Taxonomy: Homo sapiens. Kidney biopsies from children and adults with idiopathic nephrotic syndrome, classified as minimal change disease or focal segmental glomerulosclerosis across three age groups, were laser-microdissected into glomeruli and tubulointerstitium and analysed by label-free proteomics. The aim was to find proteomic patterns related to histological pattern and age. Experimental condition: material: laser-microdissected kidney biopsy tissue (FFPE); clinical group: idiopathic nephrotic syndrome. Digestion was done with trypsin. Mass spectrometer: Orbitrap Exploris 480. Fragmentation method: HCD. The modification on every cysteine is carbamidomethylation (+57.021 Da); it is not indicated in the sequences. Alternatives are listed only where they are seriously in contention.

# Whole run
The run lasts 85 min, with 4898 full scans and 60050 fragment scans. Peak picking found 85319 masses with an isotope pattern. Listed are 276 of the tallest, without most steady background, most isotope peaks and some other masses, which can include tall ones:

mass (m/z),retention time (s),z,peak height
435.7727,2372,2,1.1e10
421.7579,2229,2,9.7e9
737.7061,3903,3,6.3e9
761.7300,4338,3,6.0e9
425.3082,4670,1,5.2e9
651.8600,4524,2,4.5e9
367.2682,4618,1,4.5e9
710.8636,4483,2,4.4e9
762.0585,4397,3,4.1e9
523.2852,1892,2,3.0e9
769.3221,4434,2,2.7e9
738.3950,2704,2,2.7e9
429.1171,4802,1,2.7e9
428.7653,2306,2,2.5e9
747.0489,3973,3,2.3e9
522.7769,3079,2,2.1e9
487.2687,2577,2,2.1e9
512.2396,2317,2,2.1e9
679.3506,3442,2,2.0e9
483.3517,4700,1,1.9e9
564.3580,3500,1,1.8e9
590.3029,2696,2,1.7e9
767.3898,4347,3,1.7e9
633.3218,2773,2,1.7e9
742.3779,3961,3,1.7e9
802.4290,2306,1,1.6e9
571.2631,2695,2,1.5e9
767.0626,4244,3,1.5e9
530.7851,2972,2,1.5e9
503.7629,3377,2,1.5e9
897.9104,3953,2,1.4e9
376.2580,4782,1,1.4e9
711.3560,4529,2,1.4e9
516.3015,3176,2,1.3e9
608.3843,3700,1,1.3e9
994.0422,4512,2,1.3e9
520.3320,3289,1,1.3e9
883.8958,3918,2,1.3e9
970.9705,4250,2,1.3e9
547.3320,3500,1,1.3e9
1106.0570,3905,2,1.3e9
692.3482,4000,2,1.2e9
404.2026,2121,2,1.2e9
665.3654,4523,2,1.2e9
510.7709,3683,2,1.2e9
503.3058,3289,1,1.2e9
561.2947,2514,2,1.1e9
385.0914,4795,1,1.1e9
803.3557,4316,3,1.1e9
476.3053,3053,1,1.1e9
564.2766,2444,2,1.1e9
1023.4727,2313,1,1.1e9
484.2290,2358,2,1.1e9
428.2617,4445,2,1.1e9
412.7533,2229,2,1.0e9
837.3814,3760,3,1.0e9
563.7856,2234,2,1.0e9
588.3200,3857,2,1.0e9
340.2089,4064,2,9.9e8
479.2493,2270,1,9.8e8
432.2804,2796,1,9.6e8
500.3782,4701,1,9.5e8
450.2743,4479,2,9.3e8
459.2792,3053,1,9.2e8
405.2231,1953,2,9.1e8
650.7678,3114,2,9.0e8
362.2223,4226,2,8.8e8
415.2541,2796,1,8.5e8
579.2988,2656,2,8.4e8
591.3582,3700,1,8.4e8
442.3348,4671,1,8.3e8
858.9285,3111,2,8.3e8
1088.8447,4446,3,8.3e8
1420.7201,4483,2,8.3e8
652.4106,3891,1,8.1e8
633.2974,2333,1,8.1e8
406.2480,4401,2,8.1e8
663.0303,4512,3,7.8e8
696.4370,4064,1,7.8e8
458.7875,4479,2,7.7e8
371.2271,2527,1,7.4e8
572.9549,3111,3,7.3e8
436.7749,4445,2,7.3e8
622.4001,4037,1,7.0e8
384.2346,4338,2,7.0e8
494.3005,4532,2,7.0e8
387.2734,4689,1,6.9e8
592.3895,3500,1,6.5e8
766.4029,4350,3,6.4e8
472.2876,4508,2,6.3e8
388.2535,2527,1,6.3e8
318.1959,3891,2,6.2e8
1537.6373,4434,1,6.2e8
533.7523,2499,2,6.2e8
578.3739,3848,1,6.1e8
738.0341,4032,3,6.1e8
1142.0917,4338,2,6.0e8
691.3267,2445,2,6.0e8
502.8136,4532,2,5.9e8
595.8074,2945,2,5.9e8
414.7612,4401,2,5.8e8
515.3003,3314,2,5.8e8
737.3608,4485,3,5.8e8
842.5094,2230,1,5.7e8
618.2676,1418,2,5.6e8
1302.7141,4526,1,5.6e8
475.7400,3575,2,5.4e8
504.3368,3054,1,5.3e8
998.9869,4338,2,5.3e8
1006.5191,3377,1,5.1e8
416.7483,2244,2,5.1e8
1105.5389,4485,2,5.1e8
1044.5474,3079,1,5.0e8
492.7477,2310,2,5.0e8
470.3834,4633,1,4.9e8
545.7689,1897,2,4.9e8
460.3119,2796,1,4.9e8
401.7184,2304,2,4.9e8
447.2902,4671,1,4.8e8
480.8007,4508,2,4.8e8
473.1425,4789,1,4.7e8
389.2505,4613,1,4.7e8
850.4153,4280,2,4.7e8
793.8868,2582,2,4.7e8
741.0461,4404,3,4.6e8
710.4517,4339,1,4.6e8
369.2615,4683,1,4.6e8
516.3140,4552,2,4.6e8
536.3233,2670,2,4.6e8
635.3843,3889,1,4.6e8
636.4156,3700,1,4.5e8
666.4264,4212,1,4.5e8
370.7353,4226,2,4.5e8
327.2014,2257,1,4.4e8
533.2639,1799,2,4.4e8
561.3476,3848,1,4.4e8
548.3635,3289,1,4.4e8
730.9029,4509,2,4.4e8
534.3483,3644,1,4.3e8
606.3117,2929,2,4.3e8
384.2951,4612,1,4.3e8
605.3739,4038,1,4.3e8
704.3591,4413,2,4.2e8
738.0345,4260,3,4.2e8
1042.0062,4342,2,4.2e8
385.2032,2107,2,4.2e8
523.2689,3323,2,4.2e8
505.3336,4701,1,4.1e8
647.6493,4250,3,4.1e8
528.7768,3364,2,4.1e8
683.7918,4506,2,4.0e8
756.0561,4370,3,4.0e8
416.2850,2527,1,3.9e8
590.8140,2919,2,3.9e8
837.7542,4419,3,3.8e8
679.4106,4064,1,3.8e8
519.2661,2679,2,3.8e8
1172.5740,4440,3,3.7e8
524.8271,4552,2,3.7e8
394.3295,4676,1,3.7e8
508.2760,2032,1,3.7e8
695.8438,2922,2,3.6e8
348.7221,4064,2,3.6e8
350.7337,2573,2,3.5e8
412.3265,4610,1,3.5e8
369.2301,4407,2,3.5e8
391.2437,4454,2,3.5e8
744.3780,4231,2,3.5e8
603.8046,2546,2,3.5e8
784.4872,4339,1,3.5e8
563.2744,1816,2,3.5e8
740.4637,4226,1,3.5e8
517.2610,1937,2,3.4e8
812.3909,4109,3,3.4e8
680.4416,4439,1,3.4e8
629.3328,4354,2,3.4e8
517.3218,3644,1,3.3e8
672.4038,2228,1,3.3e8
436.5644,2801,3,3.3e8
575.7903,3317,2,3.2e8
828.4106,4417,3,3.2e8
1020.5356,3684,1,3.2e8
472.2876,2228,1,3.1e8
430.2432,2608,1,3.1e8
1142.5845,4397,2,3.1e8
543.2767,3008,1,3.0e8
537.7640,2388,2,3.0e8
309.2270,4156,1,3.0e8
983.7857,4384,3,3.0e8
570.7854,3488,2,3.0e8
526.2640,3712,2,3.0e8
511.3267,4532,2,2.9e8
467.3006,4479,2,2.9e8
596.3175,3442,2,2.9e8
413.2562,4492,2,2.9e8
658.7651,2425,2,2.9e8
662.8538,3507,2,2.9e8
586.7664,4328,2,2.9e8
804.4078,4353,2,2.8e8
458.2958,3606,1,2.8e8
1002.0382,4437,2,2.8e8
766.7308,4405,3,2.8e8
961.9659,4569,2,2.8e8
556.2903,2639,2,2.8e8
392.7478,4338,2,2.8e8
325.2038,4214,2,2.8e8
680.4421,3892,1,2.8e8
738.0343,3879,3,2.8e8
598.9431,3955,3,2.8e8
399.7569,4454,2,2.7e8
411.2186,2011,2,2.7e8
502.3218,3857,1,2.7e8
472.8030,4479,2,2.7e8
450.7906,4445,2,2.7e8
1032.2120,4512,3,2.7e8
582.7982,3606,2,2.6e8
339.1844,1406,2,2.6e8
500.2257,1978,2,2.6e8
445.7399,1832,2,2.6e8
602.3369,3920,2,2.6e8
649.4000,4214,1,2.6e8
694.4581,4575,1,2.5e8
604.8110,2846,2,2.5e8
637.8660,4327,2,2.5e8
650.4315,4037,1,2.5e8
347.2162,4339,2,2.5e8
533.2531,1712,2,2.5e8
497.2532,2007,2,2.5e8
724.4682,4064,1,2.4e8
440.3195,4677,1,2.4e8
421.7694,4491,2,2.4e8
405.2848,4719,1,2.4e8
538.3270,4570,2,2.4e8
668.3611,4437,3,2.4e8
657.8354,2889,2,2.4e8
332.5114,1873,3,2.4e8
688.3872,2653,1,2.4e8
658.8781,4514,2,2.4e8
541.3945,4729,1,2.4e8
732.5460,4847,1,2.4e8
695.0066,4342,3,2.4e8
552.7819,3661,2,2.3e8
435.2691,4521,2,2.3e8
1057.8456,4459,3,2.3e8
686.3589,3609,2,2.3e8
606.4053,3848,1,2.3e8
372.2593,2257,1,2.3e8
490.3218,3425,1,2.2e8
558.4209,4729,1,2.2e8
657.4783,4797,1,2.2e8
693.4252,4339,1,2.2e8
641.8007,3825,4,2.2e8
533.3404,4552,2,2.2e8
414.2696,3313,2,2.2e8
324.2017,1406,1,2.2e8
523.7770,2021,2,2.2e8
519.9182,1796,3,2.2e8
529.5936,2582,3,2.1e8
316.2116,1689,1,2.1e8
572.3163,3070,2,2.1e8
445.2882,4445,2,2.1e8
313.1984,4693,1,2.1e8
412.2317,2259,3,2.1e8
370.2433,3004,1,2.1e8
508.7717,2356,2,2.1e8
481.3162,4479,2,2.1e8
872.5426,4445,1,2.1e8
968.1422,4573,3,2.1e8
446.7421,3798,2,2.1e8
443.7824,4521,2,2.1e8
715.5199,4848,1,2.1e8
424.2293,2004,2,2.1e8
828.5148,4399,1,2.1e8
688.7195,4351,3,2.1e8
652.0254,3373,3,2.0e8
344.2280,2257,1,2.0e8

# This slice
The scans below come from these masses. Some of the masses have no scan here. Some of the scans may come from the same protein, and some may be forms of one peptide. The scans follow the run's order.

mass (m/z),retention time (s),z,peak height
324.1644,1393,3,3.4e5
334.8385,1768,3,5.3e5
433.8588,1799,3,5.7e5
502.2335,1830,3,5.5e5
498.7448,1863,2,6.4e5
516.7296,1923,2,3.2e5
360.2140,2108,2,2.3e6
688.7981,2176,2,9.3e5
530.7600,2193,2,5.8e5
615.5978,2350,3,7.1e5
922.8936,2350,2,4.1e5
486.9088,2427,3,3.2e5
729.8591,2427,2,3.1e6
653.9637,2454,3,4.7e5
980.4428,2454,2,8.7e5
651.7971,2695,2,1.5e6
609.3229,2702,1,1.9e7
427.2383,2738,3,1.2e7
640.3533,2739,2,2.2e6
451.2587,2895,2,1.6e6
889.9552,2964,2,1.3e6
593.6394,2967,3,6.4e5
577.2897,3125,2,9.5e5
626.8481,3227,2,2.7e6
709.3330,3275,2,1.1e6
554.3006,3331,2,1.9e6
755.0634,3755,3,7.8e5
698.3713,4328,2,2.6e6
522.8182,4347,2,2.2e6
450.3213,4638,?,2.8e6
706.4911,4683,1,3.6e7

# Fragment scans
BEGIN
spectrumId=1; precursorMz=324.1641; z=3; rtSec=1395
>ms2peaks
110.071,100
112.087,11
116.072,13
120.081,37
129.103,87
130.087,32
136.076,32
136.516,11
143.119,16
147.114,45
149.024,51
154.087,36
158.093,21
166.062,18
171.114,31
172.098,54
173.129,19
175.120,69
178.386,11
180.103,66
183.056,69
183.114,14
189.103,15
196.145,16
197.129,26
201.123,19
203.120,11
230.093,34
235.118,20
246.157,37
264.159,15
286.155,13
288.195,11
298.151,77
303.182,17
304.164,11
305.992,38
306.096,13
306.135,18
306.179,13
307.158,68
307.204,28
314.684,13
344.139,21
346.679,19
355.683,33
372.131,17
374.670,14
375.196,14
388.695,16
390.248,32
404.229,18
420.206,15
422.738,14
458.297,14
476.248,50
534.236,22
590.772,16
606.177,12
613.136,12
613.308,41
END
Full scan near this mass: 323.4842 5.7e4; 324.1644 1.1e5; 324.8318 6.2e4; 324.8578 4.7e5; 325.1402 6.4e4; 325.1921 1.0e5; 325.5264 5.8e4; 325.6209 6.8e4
Peptide call: IM(+15.99)PHTEAR (99%)
Fragment annotation:
imm(H) 110.071
y(5)-H2O^2+ 298.151
y(1) 175.120
y(5)^2+ 307.158
y(4) 476.248
y(5) 613.308
y(2) 246.157
y(6)^2+ 355.683
b(2)-CH4SO 197.129
y(1)-NH3 158.093
y(6)-H2O^2+ 346.679
y(3) 375.196
imm(R-NH3) 112.087

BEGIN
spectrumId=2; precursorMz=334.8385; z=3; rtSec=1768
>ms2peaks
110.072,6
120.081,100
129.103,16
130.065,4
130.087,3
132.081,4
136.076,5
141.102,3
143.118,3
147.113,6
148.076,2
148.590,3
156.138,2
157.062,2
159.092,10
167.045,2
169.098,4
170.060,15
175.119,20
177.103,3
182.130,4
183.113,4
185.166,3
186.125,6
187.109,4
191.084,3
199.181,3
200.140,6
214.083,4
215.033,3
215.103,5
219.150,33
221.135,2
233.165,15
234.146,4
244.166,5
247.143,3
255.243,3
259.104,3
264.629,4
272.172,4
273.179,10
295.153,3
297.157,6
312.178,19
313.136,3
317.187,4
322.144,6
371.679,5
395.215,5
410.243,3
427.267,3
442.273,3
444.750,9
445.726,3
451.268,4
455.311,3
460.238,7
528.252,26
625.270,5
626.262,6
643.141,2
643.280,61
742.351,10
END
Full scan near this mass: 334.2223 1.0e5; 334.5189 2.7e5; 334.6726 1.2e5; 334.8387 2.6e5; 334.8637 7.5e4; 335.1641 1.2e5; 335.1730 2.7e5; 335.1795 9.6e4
Peptide call: LFVDSEHR (99%)
Fragment annotation:
imm(F) 120.081
y(5) 643.280
internal FV-CO 219.150
y(4) 528.252
y(1) 175.119
y(2) 312.178
a(2) 233.165
y(6) 742.351
imm(H) 110.072
y(5)^2+ 322.144
internal VD 215.103
y(5)-H2O 625.270
y(6)^2+ 371.679
y(4)^2+ 264.629
internal VD-CO 187.109
internal FV 247.143
y(2)-NH3 295.153
y(5)-H2O^2+ 313.136

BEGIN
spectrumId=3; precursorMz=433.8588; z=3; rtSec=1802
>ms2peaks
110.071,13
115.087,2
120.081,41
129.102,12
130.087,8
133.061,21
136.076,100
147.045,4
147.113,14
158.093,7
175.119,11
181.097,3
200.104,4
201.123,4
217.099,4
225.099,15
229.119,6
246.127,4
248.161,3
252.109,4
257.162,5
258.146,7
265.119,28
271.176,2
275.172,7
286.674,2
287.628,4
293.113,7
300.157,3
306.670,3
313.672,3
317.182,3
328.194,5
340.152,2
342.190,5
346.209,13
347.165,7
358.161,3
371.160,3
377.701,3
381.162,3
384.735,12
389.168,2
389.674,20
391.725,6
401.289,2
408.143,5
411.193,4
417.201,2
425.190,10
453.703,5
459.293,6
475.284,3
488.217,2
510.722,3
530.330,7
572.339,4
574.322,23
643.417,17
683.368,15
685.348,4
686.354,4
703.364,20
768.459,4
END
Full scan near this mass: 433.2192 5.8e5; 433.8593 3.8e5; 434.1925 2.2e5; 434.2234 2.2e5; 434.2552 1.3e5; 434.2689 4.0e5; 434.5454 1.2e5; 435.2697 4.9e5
Peptide call: HNHQGFGAGNFN (99%)
Fragment annotation:
imm(F) 120.081
y(1) 133.061
b(7)^2+ 389.674
imm(H) 110.071
b(8)^2+ 425.190
b(9)^2+ 453.703
b(2) 252.109
b(5)^2+ 287.628
b(3)-H2O 371.160
b(10)^2+ 510.722
b(7)-NH3^2+ 381.162
b(3) 389.168

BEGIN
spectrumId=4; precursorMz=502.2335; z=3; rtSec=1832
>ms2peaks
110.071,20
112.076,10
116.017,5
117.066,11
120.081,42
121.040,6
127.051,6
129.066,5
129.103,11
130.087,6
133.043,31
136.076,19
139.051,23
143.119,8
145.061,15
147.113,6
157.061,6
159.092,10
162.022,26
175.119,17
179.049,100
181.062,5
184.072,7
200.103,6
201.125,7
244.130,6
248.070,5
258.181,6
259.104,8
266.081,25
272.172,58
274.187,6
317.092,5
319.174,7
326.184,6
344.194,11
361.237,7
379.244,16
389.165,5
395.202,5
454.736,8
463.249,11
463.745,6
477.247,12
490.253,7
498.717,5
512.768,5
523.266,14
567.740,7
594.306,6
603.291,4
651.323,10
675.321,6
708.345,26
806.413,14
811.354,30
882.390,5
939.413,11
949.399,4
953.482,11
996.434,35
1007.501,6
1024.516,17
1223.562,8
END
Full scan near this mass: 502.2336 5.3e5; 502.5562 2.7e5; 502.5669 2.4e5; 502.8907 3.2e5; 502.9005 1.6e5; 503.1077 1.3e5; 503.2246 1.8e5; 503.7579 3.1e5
Peptide call: KLHPTDNFAQSSC (99%)
Fragment annotation:
y(1) 179.049
imm(F) 120.081
imm(C(cam)) 133.043
y(2) 266.081
imm(H) 110.071
b(9) 1024.516
b(3) 379.244
b(7) 806.413
b(8)^2+ 477.247
b(8) 953.482
b(3)-H2O 361.237
b(9)-NH3 1007.501
y(2)-H2O 248.070
b(9)^2+ 512.768
b(7)-NH3^2+ 395.202

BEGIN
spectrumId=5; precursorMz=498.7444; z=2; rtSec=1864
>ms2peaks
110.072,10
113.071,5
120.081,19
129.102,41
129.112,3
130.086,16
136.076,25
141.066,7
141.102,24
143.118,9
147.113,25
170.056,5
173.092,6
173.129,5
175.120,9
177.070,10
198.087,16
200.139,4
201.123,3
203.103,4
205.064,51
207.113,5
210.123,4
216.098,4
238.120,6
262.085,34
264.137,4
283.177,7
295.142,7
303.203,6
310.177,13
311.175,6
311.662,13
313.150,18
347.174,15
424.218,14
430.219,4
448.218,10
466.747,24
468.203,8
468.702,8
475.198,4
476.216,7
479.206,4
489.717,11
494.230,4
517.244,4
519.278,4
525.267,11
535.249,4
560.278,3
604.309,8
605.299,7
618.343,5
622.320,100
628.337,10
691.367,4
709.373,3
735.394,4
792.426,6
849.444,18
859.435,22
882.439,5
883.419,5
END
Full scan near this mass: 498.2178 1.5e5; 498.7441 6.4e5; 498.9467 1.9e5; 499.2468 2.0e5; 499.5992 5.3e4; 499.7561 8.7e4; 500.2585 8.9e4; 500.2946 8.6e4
Peptide call: M(+15.99)GGIPTNYK (99%)
Fragment annotation:
y(5) 622.320
b(2) 205.064
y(1)-H2O 129.102
b(3) 262.085
y(1) 147.113
imm(Y) 136.076
p-CH4SO^2+ 466.747
internal PTN 313.150
y(8) 849.444
y(1)-NH3 130.086
b(3)-CH4SO 198.087
y(3) 424.218
y(5)^2+ 311.662
y(2) 310.177
y(4) 525.267
a(2) 177.070
y(5)-H2O 604.309
internal PTNY 476.216
y(5)-NH3 605.299
b(2)-CH4SO 141.066
internal PTN-H2O 295.142
y(7) 792.426
internal TN 216.098

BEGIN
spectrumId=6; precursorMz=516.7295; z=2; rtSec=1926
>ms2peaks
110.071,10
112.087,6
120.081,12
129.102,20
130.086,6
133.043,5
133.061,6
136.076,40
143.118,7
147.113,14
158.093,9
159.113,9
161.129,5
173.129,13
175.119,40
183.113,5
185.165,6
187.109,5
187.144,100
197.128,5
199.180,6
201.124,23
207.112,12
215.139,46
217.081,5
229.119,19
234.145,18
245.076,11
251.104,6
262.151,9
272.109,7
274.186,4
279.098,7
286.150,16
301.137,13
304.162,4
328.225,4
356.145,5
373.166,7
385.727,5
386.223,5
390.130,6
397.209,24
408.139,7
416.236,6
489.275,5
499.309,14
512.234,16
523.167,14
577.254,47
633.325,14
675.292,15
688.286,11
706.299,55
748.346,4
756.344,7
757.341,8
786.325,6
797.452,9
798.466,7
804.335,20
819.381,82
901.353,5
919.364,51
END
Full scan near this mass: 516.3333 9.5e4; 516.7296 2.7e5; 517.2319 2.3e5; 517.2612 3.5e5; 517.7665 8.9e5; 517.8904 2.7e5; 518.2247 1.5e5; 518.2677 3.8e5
Peptide call: IDEYDYSK (99%)
Fragment annotation:
y(7) 919.364
imm(Y) 136.076
y(3) 397.209
a(2) 201.124
y(1)-H2O 129.102
y(6) 804.335
b(2) 229.119
y(2) 234.145
y(4) 512.234
y(5) 675.292
internal DEYD 523.167
y(1) 147.113
internal DEY 408.139
internal DEY-H2O 390.130
y(6)-H2O 786.325
y(1)-NH3 130.086
y(7)-H2O 901.353

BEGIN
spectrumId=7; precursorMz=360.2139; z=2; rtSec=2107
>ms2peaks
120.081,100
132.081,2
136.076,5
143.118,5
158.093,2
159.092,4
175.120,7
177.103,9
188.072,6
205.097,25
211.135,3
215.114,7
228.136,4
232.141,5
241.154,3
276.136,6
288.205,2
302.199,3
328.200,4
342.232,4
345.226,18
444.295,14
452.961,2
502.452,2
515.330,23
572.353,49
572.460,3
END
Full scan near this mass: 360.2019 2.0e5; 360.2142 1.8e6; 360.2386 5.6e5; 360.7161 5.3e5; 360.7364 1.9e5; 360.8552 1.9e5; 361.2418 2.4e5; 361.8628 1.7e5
Peptide call: FGAVIGR (99%)
Fragment annotation:
imm(F) 120.081
y(6) 572.353
b(2) 205.097
y(5) 515.330
y(3) 345.226
y(4) 444.295
a(2) 177.103
y(1) 175.120
y(2)-NH3 215.114
b(3) 276.136
y(2) 232.141
internal GAV 228.136
y(3)-NH3 328.200
y(1)-NH3 158.093

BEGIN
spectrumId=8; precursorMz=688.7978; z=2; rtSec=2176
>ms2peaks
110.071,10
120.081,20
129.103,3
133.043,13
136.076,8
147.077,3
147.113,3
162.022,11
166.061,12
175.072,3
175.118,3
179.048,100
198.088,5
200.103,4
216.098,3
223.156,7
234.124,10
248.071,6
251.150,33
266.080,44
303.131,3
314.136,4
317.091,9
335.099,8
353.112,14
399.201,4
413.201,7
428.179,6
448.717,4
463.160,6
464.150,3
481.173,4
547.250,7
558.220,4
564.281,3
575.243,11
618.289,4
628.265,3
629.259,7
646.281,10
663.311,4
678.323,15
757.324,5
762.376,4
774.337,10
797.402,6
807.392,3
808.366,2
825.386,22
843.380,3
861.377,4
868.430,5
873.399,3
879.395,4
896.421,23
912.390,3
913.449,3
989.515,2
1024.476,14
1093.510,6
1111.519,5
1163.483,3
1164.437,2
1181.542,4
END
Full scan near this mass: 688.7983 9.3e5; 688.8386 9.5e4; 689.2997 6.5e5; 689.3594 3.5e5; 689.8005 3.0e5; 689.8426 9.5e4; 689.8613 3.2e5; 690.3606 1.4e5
Compared with scan 4, this peptide measures about 128.10 Da lighter. Recurring here: scan 4's y(1) and y(2). Moved by the same mass, divided by the ion's charge: scan 4's b(3) to 251.150 (b(2) here), b(7) to 678.323 (b(6) here), b(8) to 825.386 (b(7) here), b(8)^2+ to 413.201 (b(7)^2+ here), b(9) to 896.421 (b(8) here).
Peptide call: LHPTDNFAQSSC (99%)
Fragment annotation:
y(1) 179.048
y(2) 266.080
b(2) 251.150
b(8) 896.421
b(7) 825.386
imm(F) 120.081
b(6) 678.323
y(3) 353.112
b(9) 1024.476
imm(C(cam)) 133.043
internal PTDNF 575.243
imm(H) 110.071
internal PTDNFA 646.281
y(3)-H2O 335.099
b(7)^2+ 413.201
b(10)-H2O^2+ 547.250
a(2) 223.156
b(10)-H2O 1093.510
internal PTDN 428.179
y(4)-H2O 463.160
y(2)-H2O 248.071
b(10) 1111.519
internal QS-H2O 198.088
a(8) 868.430
internal PTD 314.136
y(4) 481.173
internal AQ 200.103
b(11)-NH3 1181.542
b(8)^2+ 448.717
b(8)-NH3 879.395
internal SS-CO 147.077
b(5) 564.281
internal SS 175.072
internal QS 216.098
internal QSS 303.131
y(4)-NH3 464.150
b(7)-H2O 807.392
b(7)-NH3 808.366

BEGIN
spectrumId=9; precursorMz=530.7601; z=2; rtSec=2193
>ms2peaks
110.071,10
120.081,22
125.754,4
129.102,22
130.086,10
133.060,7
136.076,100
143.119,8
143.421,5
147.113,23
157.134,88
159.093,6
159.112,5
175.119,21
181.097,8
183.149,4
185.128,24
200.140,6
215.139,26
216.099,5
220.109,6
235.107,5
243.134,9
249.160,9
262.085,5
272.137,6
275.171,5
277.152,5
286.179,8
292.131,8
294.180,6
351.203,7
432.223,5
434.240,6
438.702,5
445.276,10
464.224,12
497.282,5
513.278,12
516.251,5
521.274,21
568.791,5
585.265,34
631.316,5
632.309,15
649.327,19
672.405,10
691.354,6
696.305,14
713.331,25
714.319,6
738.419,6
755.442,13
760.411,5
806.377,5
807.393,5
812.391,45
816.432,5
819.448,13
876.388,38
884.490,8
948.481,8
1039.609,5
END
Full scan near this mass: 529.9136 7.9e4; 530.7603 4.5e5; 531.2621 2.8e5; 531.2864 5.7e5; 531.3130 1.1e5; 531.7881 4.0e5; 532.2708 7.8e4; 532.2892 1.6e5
Peptide call: ALYQSM(+15.99)GFK (99%)
Fragment annotation:
imm(Y) 136.076
a(2) 157.134
y(7)-CH4SO 812.391
y(7) 876.388
y(5) 585.265
y(6) 713.331
b(2) 185.128
y(1) 147.113
y(1)-H2O 129.102
imm(F) 120.081
y(5)-CH4SO 521.274
y(6)-CH4SO 649.327
y(6)-NH3 696.305
y(1)-NH3 130.086
internal YQ 292.131
y(3) 351.203
y(2) 294.180
y(4)-CH4SO 434.240
internal QS 216.099
y(2)-NH3 277.152
y(7)^2+ 438.702

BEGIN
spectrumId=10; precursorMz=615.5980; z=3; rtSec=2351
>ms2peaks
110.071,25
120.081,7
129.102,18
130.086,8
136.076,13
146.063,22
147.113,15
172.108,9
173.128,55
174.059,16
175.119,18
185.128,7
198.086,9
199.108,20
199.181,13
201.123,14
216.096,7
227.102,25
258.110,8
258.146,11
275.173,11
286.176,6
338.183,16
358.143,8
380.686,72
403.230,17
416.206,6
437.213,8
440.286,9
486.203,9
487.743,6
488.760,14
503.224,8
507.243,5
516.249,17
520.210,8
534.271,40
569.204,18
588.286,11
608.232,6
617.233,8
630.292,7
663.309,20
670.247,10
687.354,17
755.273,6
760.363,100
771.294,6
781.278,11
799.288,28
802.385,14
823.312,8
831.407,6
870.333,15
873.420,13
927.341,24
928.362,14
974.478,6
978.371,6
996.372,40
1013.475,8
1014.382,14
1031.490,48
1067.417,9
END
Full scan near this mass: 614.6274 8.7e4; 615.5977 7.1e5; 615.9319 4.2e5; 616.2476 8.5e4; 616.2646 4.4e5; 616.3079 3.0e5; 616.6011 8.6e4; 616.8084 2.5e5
Peptide call: (+42.01)-MEEHTEAGSAPEMGAQK (99%)
Fragment annotation:
y(7) 760.363
y(7)^2+ 380.686
y(5) 534.271
b(9)-H2O 996.372
b(6) 799.288
imm(H) 110.071
internal PE 227.102
b(8) 927.341
a(1) 146.063
internal PE-CO 199.108
y(6) 663.309
b(4) 569.204
y(1)-H2O 129.102
y(4) 403.230
b(1) 174.059
b(7) 870.333
y(1) 147.113
b(9) 1014.382
b(6)-H2O 781.278
y(2) 275.173
y(2)-NH3 258.146
b(5) 670.247
internal AGS-H2O 198.086
b(10)-H2O 1067.417
internal PEMGA 486.203
y(1)-NH3 130.086
internal PEM 358.143
internal EAG 258.110
y(13)-NH3^2+ 630.292
internal AGS 216.096
a(6) 771.294
y(8)^2+ 416.206
y(8) 831.407

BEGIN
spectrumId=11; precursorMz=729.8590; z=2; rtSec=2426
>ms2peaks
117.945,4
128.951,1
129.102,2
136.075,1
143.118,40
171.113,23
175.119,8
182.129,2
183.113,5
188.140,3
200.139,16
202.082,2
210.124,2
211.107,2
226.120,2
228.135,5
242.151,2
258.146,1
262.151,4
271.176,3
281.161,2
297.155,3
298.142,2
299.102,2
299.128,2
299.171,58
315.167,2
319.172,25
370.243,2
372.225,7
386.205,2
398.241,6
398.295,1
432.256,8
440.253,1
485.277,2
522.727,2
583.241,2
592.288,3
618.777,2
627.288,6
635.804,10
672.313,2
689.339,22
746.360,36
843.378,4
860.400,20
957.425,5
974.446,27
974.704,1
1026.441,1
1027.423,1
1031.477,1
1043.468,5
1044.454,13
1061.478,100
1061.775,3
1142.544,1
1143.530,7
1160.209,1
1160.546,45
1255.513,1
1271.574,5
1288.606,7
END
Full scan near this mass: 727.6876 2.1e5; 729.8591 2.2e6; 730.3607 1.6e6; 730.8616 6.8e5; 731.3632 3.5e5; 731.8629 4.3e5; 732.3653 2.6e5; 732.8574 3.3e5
Peptide call: GIQVSNNGPCLGSR (99%)
Fragment annotation:
y(10) 1061.478
b(3) 299.171
y(11) 1160.546
a(2) 143.118
y(7) 746.360
y(9) 974.446
y(3) 319.172
b(2) 171.113
y(6) 689.339
y(8) 860.400
internal QV-CO 200.139
y(10)-NH3 1044.454
y(12)-H2O^2+ 635.804
y(4) 432.256
y(1) 175.119
y(12) 1288.606
y(11)-NH3 1143.530
b(4) 398.241
internal QV 228.135
y(12)-NH3 1271.574
y(9)-NH3 957.425
y(10)-H2O 1043.468
y(8)-NH3 843.378
y(2) 262.151
a(3) 271.176
y(5) 592.288
internal QVS-H2O 297.155
a(4) 370.243
b(3)-H2O 281.161
internal IQ 242.151
y(10)-NH3^2+ 522.727
b(5) 485.277
internal QVS 315.167
y(6)-NH3 672.313
internal SN 202.082
internal LGS 258.146
y(11)-H2O 1142.544

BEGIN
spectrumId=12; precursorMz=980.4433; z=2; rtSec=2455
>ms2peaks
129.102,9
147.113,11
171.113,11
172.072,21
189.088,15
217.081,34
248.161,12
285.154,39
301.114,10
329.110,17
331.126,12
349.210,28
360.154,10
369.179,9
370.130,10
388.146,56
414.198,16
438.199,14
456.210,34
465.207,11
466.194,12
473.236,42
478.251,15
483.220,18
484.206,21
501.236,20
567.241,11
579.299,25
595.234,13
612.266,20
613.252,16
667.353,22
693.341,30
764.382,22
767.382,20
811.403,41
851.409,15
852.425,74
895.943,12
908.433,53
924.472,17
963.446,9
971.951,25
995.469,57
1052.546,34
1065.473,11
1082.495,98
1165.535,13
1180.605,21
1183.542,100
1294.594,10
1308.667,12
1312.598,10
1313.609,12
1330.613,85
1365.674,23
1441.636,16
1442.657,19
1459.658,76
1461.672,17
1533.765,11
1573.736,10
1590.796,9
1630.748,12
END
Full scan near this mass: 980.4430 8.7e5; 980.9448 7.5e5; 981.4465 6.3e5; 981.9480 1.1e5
Peptide call: SENGLEFTSSGSANTETTK (99%)
Fragment annotation:
y(12) 1183.542
y(11) 1082.495
y(13) 1330.613
y(14) 1459.658
y(10) 995.469
b(4) 388.146
y(9) 908.433
a(5) 473.236
internal NGL 285.154
b(2) 217.081
y(6) 693.341
y(3) 349.210
y(5) 579.299
y(7) 764.382
b(5)-NH3 484.206
internal NG 172.072
b(6)-H2O 612.266
b(5) 501.236
b(5)-H2O 483.220
internal ENGL 414.198
y(14)-H2O 1441.636
b(6)-NH3 613.252
y(8) 851.409
a(2) 189.088
y(4) 478.251
y(12)-H2O 1165.535
y(13)-H2O iso1 1313.609
b(3) 331.126
y(2) 248.161
y(11)-NH3 1065.473
internal GL 171.113
y(1) 147.113
internal ENG 301.114
a(4) 360.154
y(13)-H2O 1312.598
y(1)-H2O 129.102

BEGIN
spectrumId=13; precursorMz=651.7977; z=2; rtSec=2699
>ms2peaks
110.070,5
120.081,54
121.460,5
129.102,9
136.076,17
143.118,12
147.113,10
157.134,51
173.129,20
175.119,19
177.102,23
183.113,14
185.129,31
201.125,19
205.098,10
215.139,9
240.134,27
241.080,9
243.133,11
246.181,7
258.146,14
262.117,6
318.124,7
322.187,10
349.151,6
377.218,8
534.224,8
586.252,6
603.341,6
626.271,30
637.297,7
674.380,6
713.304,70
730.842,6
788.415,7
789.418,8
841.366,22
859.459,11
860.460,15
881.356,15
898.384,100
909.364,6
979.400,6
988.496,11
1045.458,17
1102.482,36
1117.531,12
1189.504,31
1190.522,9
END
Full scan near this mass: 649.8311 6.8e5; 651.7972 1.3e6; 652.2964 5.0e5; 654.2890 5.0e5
Peptide call: LSGFGQSGSFCR (99%)
Fragment annotation:
y(8) 898.384
y(6) 713.304
imm(F) 120.081
y(10) 1102.482
y(11) 1189.504
y(5) 626.271
b(3)-H2O 240.134
internal GF-CO 177.102
y(7) 841.366
a(2) 173.129
y(1) 175.119
b(2) 201.125
y(9) 1045.458
y(8)-NH3 881.356
b(2)-H2O 183.113
b(3) 258.146
internal GF 205.098
y(2)-NH3 318.124
internal SGFG 349.151
y(11)-H2O^2+ 586.252
internal GFG 262.117

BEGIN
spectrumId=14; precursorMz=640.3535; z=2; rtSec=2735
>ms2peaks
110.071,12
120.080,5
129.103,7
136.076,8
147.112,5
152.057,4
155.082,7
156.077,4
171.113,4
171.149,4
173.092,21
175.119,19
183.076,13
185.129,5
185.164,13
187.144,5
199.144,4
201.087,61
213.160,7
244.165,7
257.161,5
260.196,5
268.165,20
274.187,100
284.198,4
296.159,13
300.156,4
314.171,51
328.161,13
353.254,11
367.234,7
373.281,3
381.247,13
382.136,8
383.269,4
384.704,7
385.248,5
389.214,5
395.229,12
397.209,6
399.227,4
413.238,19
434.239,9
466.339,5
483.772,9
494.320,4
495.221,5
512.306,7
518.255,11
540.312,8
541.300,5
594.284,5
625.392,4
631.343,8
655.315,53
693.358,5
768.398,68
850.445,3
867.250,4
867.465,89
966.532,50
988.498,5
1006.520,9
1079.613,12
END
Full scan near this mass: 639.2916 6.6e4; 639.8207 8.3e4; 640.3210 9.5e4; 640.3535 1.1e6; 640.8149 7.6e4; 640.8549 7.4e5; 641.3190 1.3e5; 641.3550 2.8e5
Peptide call: EALVVLHEDVR (99%)
Fragment annotation:
y(2) 274.187
y(7) 867.465
y(6) 768.398
b(2) 201.087
y(5) 655.315
b(3) 314.171
y(8) 966.532
a(2) 173.092
b(4) 413.238
y(1) 175.119
y(5)^2+ 328.161
b(3)-H2O 296.159
b(2)-H2O 183.076
internal LV-CO 185.164
imm(H) 110.071
y(9) 1079.613
b(4)-H2O 395.229
y(4) 518.255
y(8)^2+ 483.772
b(9) 1006.520
y(7)^2+ 434.239
p-H2O^2+ 631.343
y(9)^2+ 540.312
internal HED 382.136
y(6)^2+ 384.704
internal LV 213.160
b(5) 512.306
b(9)-H2O 988.498
y(3) 389.214
internal AL 185.129
internal LHED 495.221
y(2)-NH3 257.161
internal VV 199.144
internal ALV 284.198
internal VV-CO 171.149
b(6) 625.392
y(7)-NH3 850.445

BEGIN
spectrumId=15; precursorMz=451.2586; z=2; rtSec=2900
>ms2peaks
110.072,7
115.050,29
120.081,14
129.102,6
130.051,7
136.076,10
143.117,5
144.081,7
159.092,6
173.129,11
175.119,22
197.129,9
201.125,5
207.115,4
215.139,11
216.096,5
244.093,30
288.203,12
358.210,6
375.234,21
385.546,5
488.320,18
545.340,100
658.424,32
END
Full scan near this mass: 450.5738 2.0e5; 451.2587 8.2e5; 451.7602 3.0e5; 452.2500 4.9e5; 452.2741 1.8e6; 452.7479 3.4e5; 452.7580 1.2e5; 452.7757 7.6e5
Peptide call: GGELGISLR (99%)
Fragment annotation:
y(5) 545.340
y(6) 658.424
b(3) 244.093
b(2) 115.050
y(1) 175.119
y(3) 375.234
y(4) 488.320
y(2) 288.203
internal IS-CO 173.129
y(3)-NH3 358.210
a(3) 216.096
internal IS 201.125

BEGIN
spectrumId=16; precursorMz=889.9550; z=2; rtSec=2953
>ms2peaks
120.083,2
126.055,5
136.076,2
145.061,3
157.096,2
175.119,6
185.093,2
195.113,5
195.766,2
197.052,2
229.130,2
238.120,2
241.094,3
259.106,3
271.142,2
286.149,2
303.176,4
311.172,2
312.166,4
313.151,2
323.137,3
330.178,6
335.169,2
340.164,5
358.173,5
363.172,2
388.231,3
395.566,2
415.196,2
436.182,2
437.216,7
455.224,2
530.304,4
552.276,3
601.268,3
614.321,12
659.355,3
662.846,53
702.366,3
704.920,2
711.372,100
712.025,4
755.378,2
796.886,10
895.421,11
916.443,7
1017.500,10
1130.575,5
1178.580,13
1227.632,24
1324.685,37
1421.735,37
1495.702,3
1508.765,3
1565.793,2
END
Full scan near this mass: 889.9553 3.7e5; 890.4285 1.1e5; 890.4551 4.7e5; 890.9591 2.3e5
Peptide call: GGVGSPPPLTQEEAAAAAR (99%)
Fragment annotation:
y(14)^2+ 711.372
y(13)^2+ 662.846
y(13) 1324.685
y(14) 1421.735
y(12) 1227.632
y(12)^2+ 614.321
y(10) 1017.500
y(9) 916.443
b(6)-H2O 437.216
y(1) 175.119
a(5) 330.178
internal PP 195.113
b(5)-H2O 340.164
b(5) 358.173
y(11) 1130.575
y(6) 530.304
internal GS 145.061
b(7) 552.276
y(7) 659.355
y(14)-H2O^2+ 702.366
y(15) 1508.765
y(4) 388.231
y(16) 1565.793
internal SP 185.093
internal GV 157.096
b(6) 455.224
b(4) 271.142
y(2)-NH3 229.130

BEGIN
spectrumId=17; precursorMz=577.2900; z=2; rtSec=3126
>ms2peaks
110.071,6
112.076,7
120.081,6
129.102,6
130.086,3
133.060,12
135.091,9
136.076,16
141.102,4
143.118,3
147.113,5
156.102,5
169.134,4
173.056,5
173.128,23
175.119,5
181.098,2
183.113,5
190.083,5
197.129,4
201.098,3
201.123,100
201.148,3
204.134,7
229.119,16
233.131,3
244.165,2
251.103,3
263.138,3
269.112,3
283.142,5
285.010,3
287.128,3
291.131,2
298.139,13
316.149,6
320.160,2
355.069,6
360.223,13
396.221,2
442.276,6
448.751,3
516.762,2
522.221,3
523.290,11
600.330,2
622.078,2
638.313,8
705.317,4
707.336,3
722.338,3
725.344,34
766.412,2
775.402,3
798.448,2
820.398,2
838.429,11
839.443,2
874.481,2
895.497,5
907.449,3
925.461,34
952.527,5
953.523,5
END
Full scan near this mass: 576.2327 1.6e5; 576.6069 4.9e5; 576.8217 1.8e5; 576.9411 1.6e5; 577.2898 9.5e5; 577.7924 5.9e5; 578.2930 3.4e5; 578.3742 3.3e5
Peptide call: DISLSDYK(+27.99)GK (90%)
Fragment annotation:
a(2) 201.123
y(8) 925.461
y(6) 725.344
b(2) 229.119
imm(Y) 136.076
y(3) 360.223
b(3)-H2O 298.139
y(4) 523.290
y(7) 838.429
y(5) 638.313
y(2) 204.134
y(1)-H2O 129.102
b(3) 316.149
y(1) 147.113
internal SDYK(+27.99) 522.221
y(8)-H2O 907.449
y(1)-NH3 130.086
y(6)-H2O 707.336
internal YK(+27.99) 320.160

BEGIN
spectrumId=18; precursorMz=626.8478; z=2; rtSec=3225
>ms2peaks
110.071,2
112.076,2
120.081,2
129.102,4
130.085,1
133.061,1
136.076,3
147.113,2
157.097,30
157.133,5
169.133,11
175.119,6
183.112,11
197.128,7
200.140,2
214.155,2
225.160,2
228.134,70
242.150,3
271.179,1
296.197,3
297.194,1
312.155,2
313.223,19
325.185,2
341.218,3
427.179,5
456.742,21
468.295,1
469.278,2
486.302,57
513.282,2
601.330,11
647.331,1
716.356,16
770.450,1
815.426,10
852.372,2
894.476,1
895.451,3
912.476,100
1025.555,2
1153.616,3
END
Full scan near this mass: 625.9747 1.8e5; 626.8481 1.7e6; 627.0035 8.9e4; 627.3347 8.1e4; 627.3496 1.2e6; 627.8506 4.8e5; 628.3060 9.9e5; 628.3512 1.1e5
Peptide call: VGALPVDDPTLR (99%)
Fragment annotation:
y(8) 912.476
b(3) 228.134
y(4) 486.302
b(2) 157.097
y(8)^2+ 456.742
a(4) 313.223
y(6) 716.356
internal PV-CO 169.133
y(5) 601.330
y(7) 815.426
internal PV 197.128
y(1) 175.119
internal PVDD 427.179
a(2) 129.102
b(4) 341.218
y(11) 1153.616
internal GAL 242.150
y(8)-NH3 895.451
y(4)-NH3 469.278
y(9) 1025.555
internal PVD 312.155
y(9)^2+ 513.282
a(3) 200.140
y(4)-H2O 468.295
y(2)-NH3 271.179

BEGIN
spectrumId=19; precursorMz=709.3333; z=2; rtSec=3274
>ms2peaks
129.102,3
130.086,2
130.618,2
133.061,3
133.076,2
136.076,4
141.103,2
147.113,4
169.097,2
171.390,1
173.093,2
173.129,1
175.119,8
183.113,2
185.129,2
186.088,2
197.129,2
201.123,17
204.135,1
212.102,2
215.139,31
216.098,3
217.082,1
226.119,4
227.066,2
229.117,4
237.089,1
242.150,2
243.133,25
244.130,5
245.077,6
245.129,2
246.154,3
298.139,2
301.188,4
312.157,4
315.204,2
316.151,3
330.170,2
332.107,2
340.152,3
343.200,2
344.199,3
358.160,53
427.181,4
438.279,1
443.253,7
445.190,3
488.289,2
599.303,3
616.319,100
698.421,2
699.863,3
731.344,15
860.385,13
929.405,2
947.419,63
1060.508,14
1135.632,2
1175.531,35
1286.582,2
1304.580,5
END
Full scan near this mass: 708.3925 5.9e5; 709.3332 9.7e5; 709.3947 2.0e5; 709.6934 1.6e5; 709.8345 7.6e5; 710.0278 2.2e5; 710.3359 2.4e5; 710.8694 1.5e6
Peptide call: LEDISEDPSWAR (99%)
Fragment annotation:
y(5) 616.319
y(8) 947.419
b(3) 358.160
y(10) 1175.531
a(2) 215.139
b(2) 243.133
internal IS 201.123
y(6) 731.344
y(9) 1060.508
y(7) 860.385
y(1) 175.119
internal ED 245.077
y(11) 1304.580
internal DI 229.117
y(2) 246.154
internal DIS 316.151
internal EDIS 445.190
b(3)-H2O 340.152
y(8)-H2O 929.405
internal ED-H2O 227.066
internal SED 332.107
internal DIS-H2O 298.139
internal IS-H2O 183.113
internal SE 217.082
internal IS-CO 173.129

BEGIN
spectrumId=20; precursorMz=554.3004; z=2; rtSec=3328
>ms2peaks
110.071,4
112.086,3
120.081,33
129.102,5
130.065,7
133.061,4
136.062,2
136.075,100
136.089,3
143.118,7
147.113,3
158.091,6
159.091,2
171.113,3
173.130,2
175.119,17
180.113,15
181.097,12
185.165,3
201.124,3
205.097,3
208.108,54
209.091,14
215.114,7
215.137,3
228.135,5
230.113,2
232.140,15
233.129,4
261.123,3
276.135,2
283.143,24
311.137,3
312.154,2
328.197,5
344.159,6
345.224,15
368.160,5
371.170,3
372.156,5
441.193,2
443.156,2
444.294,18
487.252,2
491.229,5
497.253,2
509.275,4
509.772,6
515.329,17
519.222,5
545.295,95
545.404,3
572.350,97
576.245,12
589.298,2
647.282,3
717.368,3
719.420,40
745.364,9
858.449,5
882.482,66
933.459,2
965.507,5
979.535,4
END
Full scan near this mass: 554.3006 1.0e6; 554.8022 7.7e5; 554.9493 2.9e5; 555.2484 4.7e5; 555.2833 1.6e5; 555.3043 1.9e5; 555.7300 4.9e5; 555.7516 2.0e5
Against scan 7, the neutral mass is about 388.17 Da heavier. Recurring here: scan 7's y(1), y(2), y(3), y(4), y(5) and y(6).
Peptide call: QPYFGAVIGR (99%)
Fragment annotation:
imm(Y) 136.075
y(6) 572.350
p-H2O^2+ 545.295
y(8) 882.482
b(2)-H2O 208.108
y(7) 719.420
imm(F) 120.081
internal YF-CO 283.143
y(4) 444.294
y(5) 515.329
y(1) 175.119
y(3) 345.224
y(2) 232.140
b(2)-NH3 209.091
b(5)-NH3 576.245
b(7)-H2O 745.364
internal AV-CO 143.118
y(2)-NH3 215.114
y(1)-NH3 158.091
b(3)-NH3 372.156
internal YFG 368.160
y(3)-NH3 328.197
b(8)-H2O 858.449
internal GAV 228.135
b(4)-NH3 519.222
internal PY-CO 233.129
y(9) 979.535
b(3)-H2O 371.170
internal FG 205.097
internal PY 261.123
b(6)-NH3 647.282
imm(R-NH3) 112.086
internal AV 171.113
internal YF 311.137
internal FGA 276.135

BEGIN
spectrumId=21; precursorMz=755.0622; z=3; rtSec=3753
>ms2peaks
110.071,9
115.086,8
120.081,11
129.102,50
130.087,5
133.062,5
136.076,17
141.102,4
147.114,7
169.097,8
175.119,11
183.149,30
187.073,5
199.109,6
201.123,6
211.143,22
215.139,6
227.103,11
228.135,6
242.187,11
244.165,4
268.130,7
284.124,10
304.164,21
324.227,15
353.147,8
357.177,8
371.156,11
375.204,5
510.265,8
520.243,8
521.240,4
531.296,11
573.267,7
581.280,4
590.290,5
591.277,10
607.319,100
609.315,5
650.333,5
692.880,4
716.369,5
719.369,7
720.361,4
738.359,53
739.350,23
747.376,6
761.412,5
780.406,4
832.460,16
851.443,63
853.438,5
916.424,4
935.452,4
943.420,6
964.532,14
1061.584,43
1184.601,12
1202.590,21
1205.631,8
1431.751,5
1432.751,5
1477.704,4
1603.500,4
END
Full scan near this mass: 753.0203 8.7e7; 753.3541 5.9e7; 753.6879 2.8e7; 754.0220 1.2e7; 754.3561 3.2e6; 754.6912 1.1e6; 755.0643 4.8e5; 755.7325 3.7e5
Peptide call: LKPSTAYAPEGSPILMPAYTR (99%)
Fragment annotation:
y(5) 607.319
y(7) 851.443
y(6) 738.359
y(9) 1061.584
internal PI-CO 183.149
internal PI 211.143
b(12) 1202.590
y(5)^2+ 304.164
imm(Y) 136.076
b(8) 832.460
internal PIL 324.227
y(8) 964.532
b(12)-H2O 1184.601
internal PEGS 371.156
internal PE 227.103
b(2) 242.187
y(1) 175.119
y(9)^2+ 531.296
internal PEG 284.124
internal PSTAYA 591.277
internal AP 169.097
y(11) 1205.631
internal PSTAY 520.243
internal PSTA 357.177
y(4) 510.265
internal PE-CO 199.109
b(7) 761.412
y(5)-NH3 590.290
b(13)^2+ 650.333
y(13) iso1 1432.751
y(13) 1431.751
y(13)^2+ 716.369
internal EG 187.073
internal AP-CO 141.102
y(6)-H2O 720.361

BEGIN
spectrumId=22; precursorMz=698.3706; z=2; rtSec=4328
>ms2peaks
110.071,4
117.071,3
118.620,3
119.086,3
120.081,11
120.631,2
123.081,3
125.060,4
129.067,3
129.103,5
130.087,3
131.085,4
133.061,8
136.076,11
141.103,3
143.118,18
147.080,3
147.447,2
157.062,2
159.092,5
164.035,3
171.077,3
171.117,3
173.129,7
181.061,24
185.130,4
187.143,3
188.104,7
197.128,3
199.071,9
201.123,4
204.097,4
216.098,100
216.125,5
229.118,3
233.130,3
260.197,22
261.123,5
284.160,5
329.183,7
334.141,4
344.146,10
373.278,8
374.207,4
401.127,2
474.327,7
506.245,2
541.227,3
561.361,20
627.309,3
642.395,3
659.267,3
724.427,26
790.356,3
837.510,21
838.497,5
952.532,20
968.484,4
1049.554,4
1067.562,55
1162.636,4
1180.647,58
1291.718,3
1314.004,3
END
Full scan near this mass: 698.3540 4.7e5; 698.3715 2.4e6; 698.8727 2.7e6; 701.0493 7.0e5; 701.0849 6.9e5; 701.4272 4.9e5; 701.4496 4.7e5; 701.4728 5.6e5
Peptide call: SQIDDLYSTIK(+14.02)V (90%)
Fragment annotation:
b(2) 216.098
y(10) 1180.647
y(9) 1067.562
y(6) 724.427
y(2) 260.197
y(7) 837.510
y(8) 952.532
y(5) 561.361
imm(Y) 136.076
internal IDD 344.146
b(2)-NH3 199.071
y(3) 373.278
a(2) 188.104
b(3) 329.183
y(4) 474.327
internal ID-CO 201.123
y(9)-H2O 1049.554
y(10)-H2O 1162.636
internal ID 229.118
b(5)-H2O 541.227

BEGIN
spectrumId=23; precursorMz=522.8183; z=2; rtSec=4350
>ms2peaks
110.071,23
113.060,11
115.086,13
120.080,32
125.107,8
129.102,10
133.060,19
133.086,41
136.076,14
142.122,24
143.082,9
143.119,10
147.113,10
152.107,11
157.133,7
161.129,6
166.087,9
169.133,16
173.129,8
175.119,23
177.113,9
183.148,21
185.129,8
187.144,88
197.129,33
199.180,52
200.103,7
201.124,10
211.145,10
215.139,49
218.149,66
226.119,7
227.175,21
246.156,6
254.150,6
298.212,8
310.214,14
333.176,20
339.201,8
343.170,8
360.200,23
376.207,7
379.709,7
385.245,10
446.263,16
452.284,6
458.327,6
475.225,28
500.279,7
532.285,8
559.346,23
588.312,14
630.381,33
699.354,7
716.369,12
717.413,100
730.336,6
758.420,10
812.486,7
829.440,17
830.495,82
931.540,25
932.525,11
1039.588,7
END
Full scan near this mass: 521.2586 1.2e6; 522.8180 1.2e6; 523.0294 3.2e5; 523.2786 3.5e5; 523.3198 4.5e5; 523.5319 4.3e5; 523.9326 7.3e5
Peptide call: no confident match

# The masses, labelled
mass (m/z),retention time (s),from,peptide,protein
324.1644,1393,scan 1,IM(+15.99)PHTEAR,ACSF2
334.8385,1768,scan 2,LFVDSEHR,NAT8
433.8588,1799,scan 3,HNHQGFGAGNFN,HPD
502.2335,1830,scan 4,KLHPTDNFAQSSC,PBLD
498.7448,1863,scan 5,M(+15.99)GGIPTNYK,SDHA
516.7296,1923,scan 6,IDEYDYSK,SDHA
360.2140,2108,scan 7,FGAVIGR,GALM
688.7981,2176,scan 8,LHPTDNFAQSSC,PBLD
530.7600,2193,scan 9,ALYQSM(+15.99)GFK,NAT8
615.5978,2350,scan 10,(+42.01)-MEEHTEAGSAPEMGAQK,SLC5A2
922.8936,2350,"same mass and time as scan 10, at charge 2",(+42.01)-MEEHTEAGSAPEMGAQK,SLC5A2
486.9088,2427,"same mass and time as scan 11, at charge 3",GIQVSNNGPCLGSR,ACSL1
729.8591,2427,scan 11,GIQVSNNGPCLGSR,ACSL1
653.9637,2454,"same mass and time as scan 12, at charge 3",SENGLEFTSSGSANTETTK,VDAC1
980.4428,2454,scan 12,SENGLEFTSSGSANTETTK,VDAC1
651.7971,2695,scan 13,LSGFGQSGSFCR,AMACR
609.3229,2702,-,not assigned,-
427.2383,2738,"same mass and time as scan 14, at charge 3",EALVVLHEDVR,ACSF2
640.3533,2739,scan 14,EALVVLHEDVR,ACSF2
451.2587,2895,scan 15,GGELGISLR,PBLD
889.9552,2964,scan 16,GGVGSPPPLTQEEAAAAAR,SLC5A2
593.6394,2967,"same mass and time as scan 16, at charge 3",GGVGSPPPLTQEEAAAAAR,SLC5A2
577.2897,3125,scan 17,DISLSDYK(+27.99)GK,PRDX1
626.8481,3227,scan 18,VGALPVDDPTLR,NAT8 (or a close relative)
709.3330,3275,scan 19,LEDISEDPSWAR,SLC5A2
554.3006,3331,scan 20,QPYFGAVIGR,GALM
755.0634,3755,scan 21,LKPSTAYAPEGSPILMPAYTR,FAHD1
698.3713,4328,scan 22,SQIDDLYSTIK(+14.02)V,ACSL1
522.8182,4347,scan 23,not assigned,-
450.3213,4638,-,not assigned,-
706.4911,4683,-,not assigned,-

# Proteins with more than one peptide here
- Scans 1 and 14: 2 peptides of Medium-chain acyl-CoA ligase ACSF2, mitochondrial (ACSF2, Q96CM8). These scans cover residues 89-99 and 436-443 of its 615 residues.
- Scans 2, 9 and 18: 3 peptides of N-acetyltransferase 8 (NAT8, Q9UHE5). These scans cover residues 122-133, 142-149 and 186-194 of its 227 residues. 1 of the peptides could also come from a close relative.
- Scans 4, 8 and 15: 3 peptides of Phenazine biosynthesis-like domain-containing protein (PBLD, P30039). These scans cover residues 52-64 and 259-267 of its 288 residues.
- Scans 5 and 6: 2 peptides of Succinate dehydrogenase [ubiquinone] flavoprotein subunit, mitochondrial (SDHA, P31040). These scans cover residues 410-418 and 601-608 of its 664 residues.
- Scans 7 and 20: 2 peptides of Galactose mutarotase (GALM, Q96C23). These scans cover residues 69-78 of its 342 residues.
- Scans 10, 16 and 19: 3 peptides of Sodium/glucose cotransporter 2 (SLC5A2, P31639). These scans cover residues 1-17, 620-638 and 640-651 of its 672 residues.
- Scans 11 and 22: 2 peptides of Long-chain-fatty-acid--CoA ligase 1 (ACSL1, P33121). These scans cover residues 99-112 and 687-698 of its 698 residues.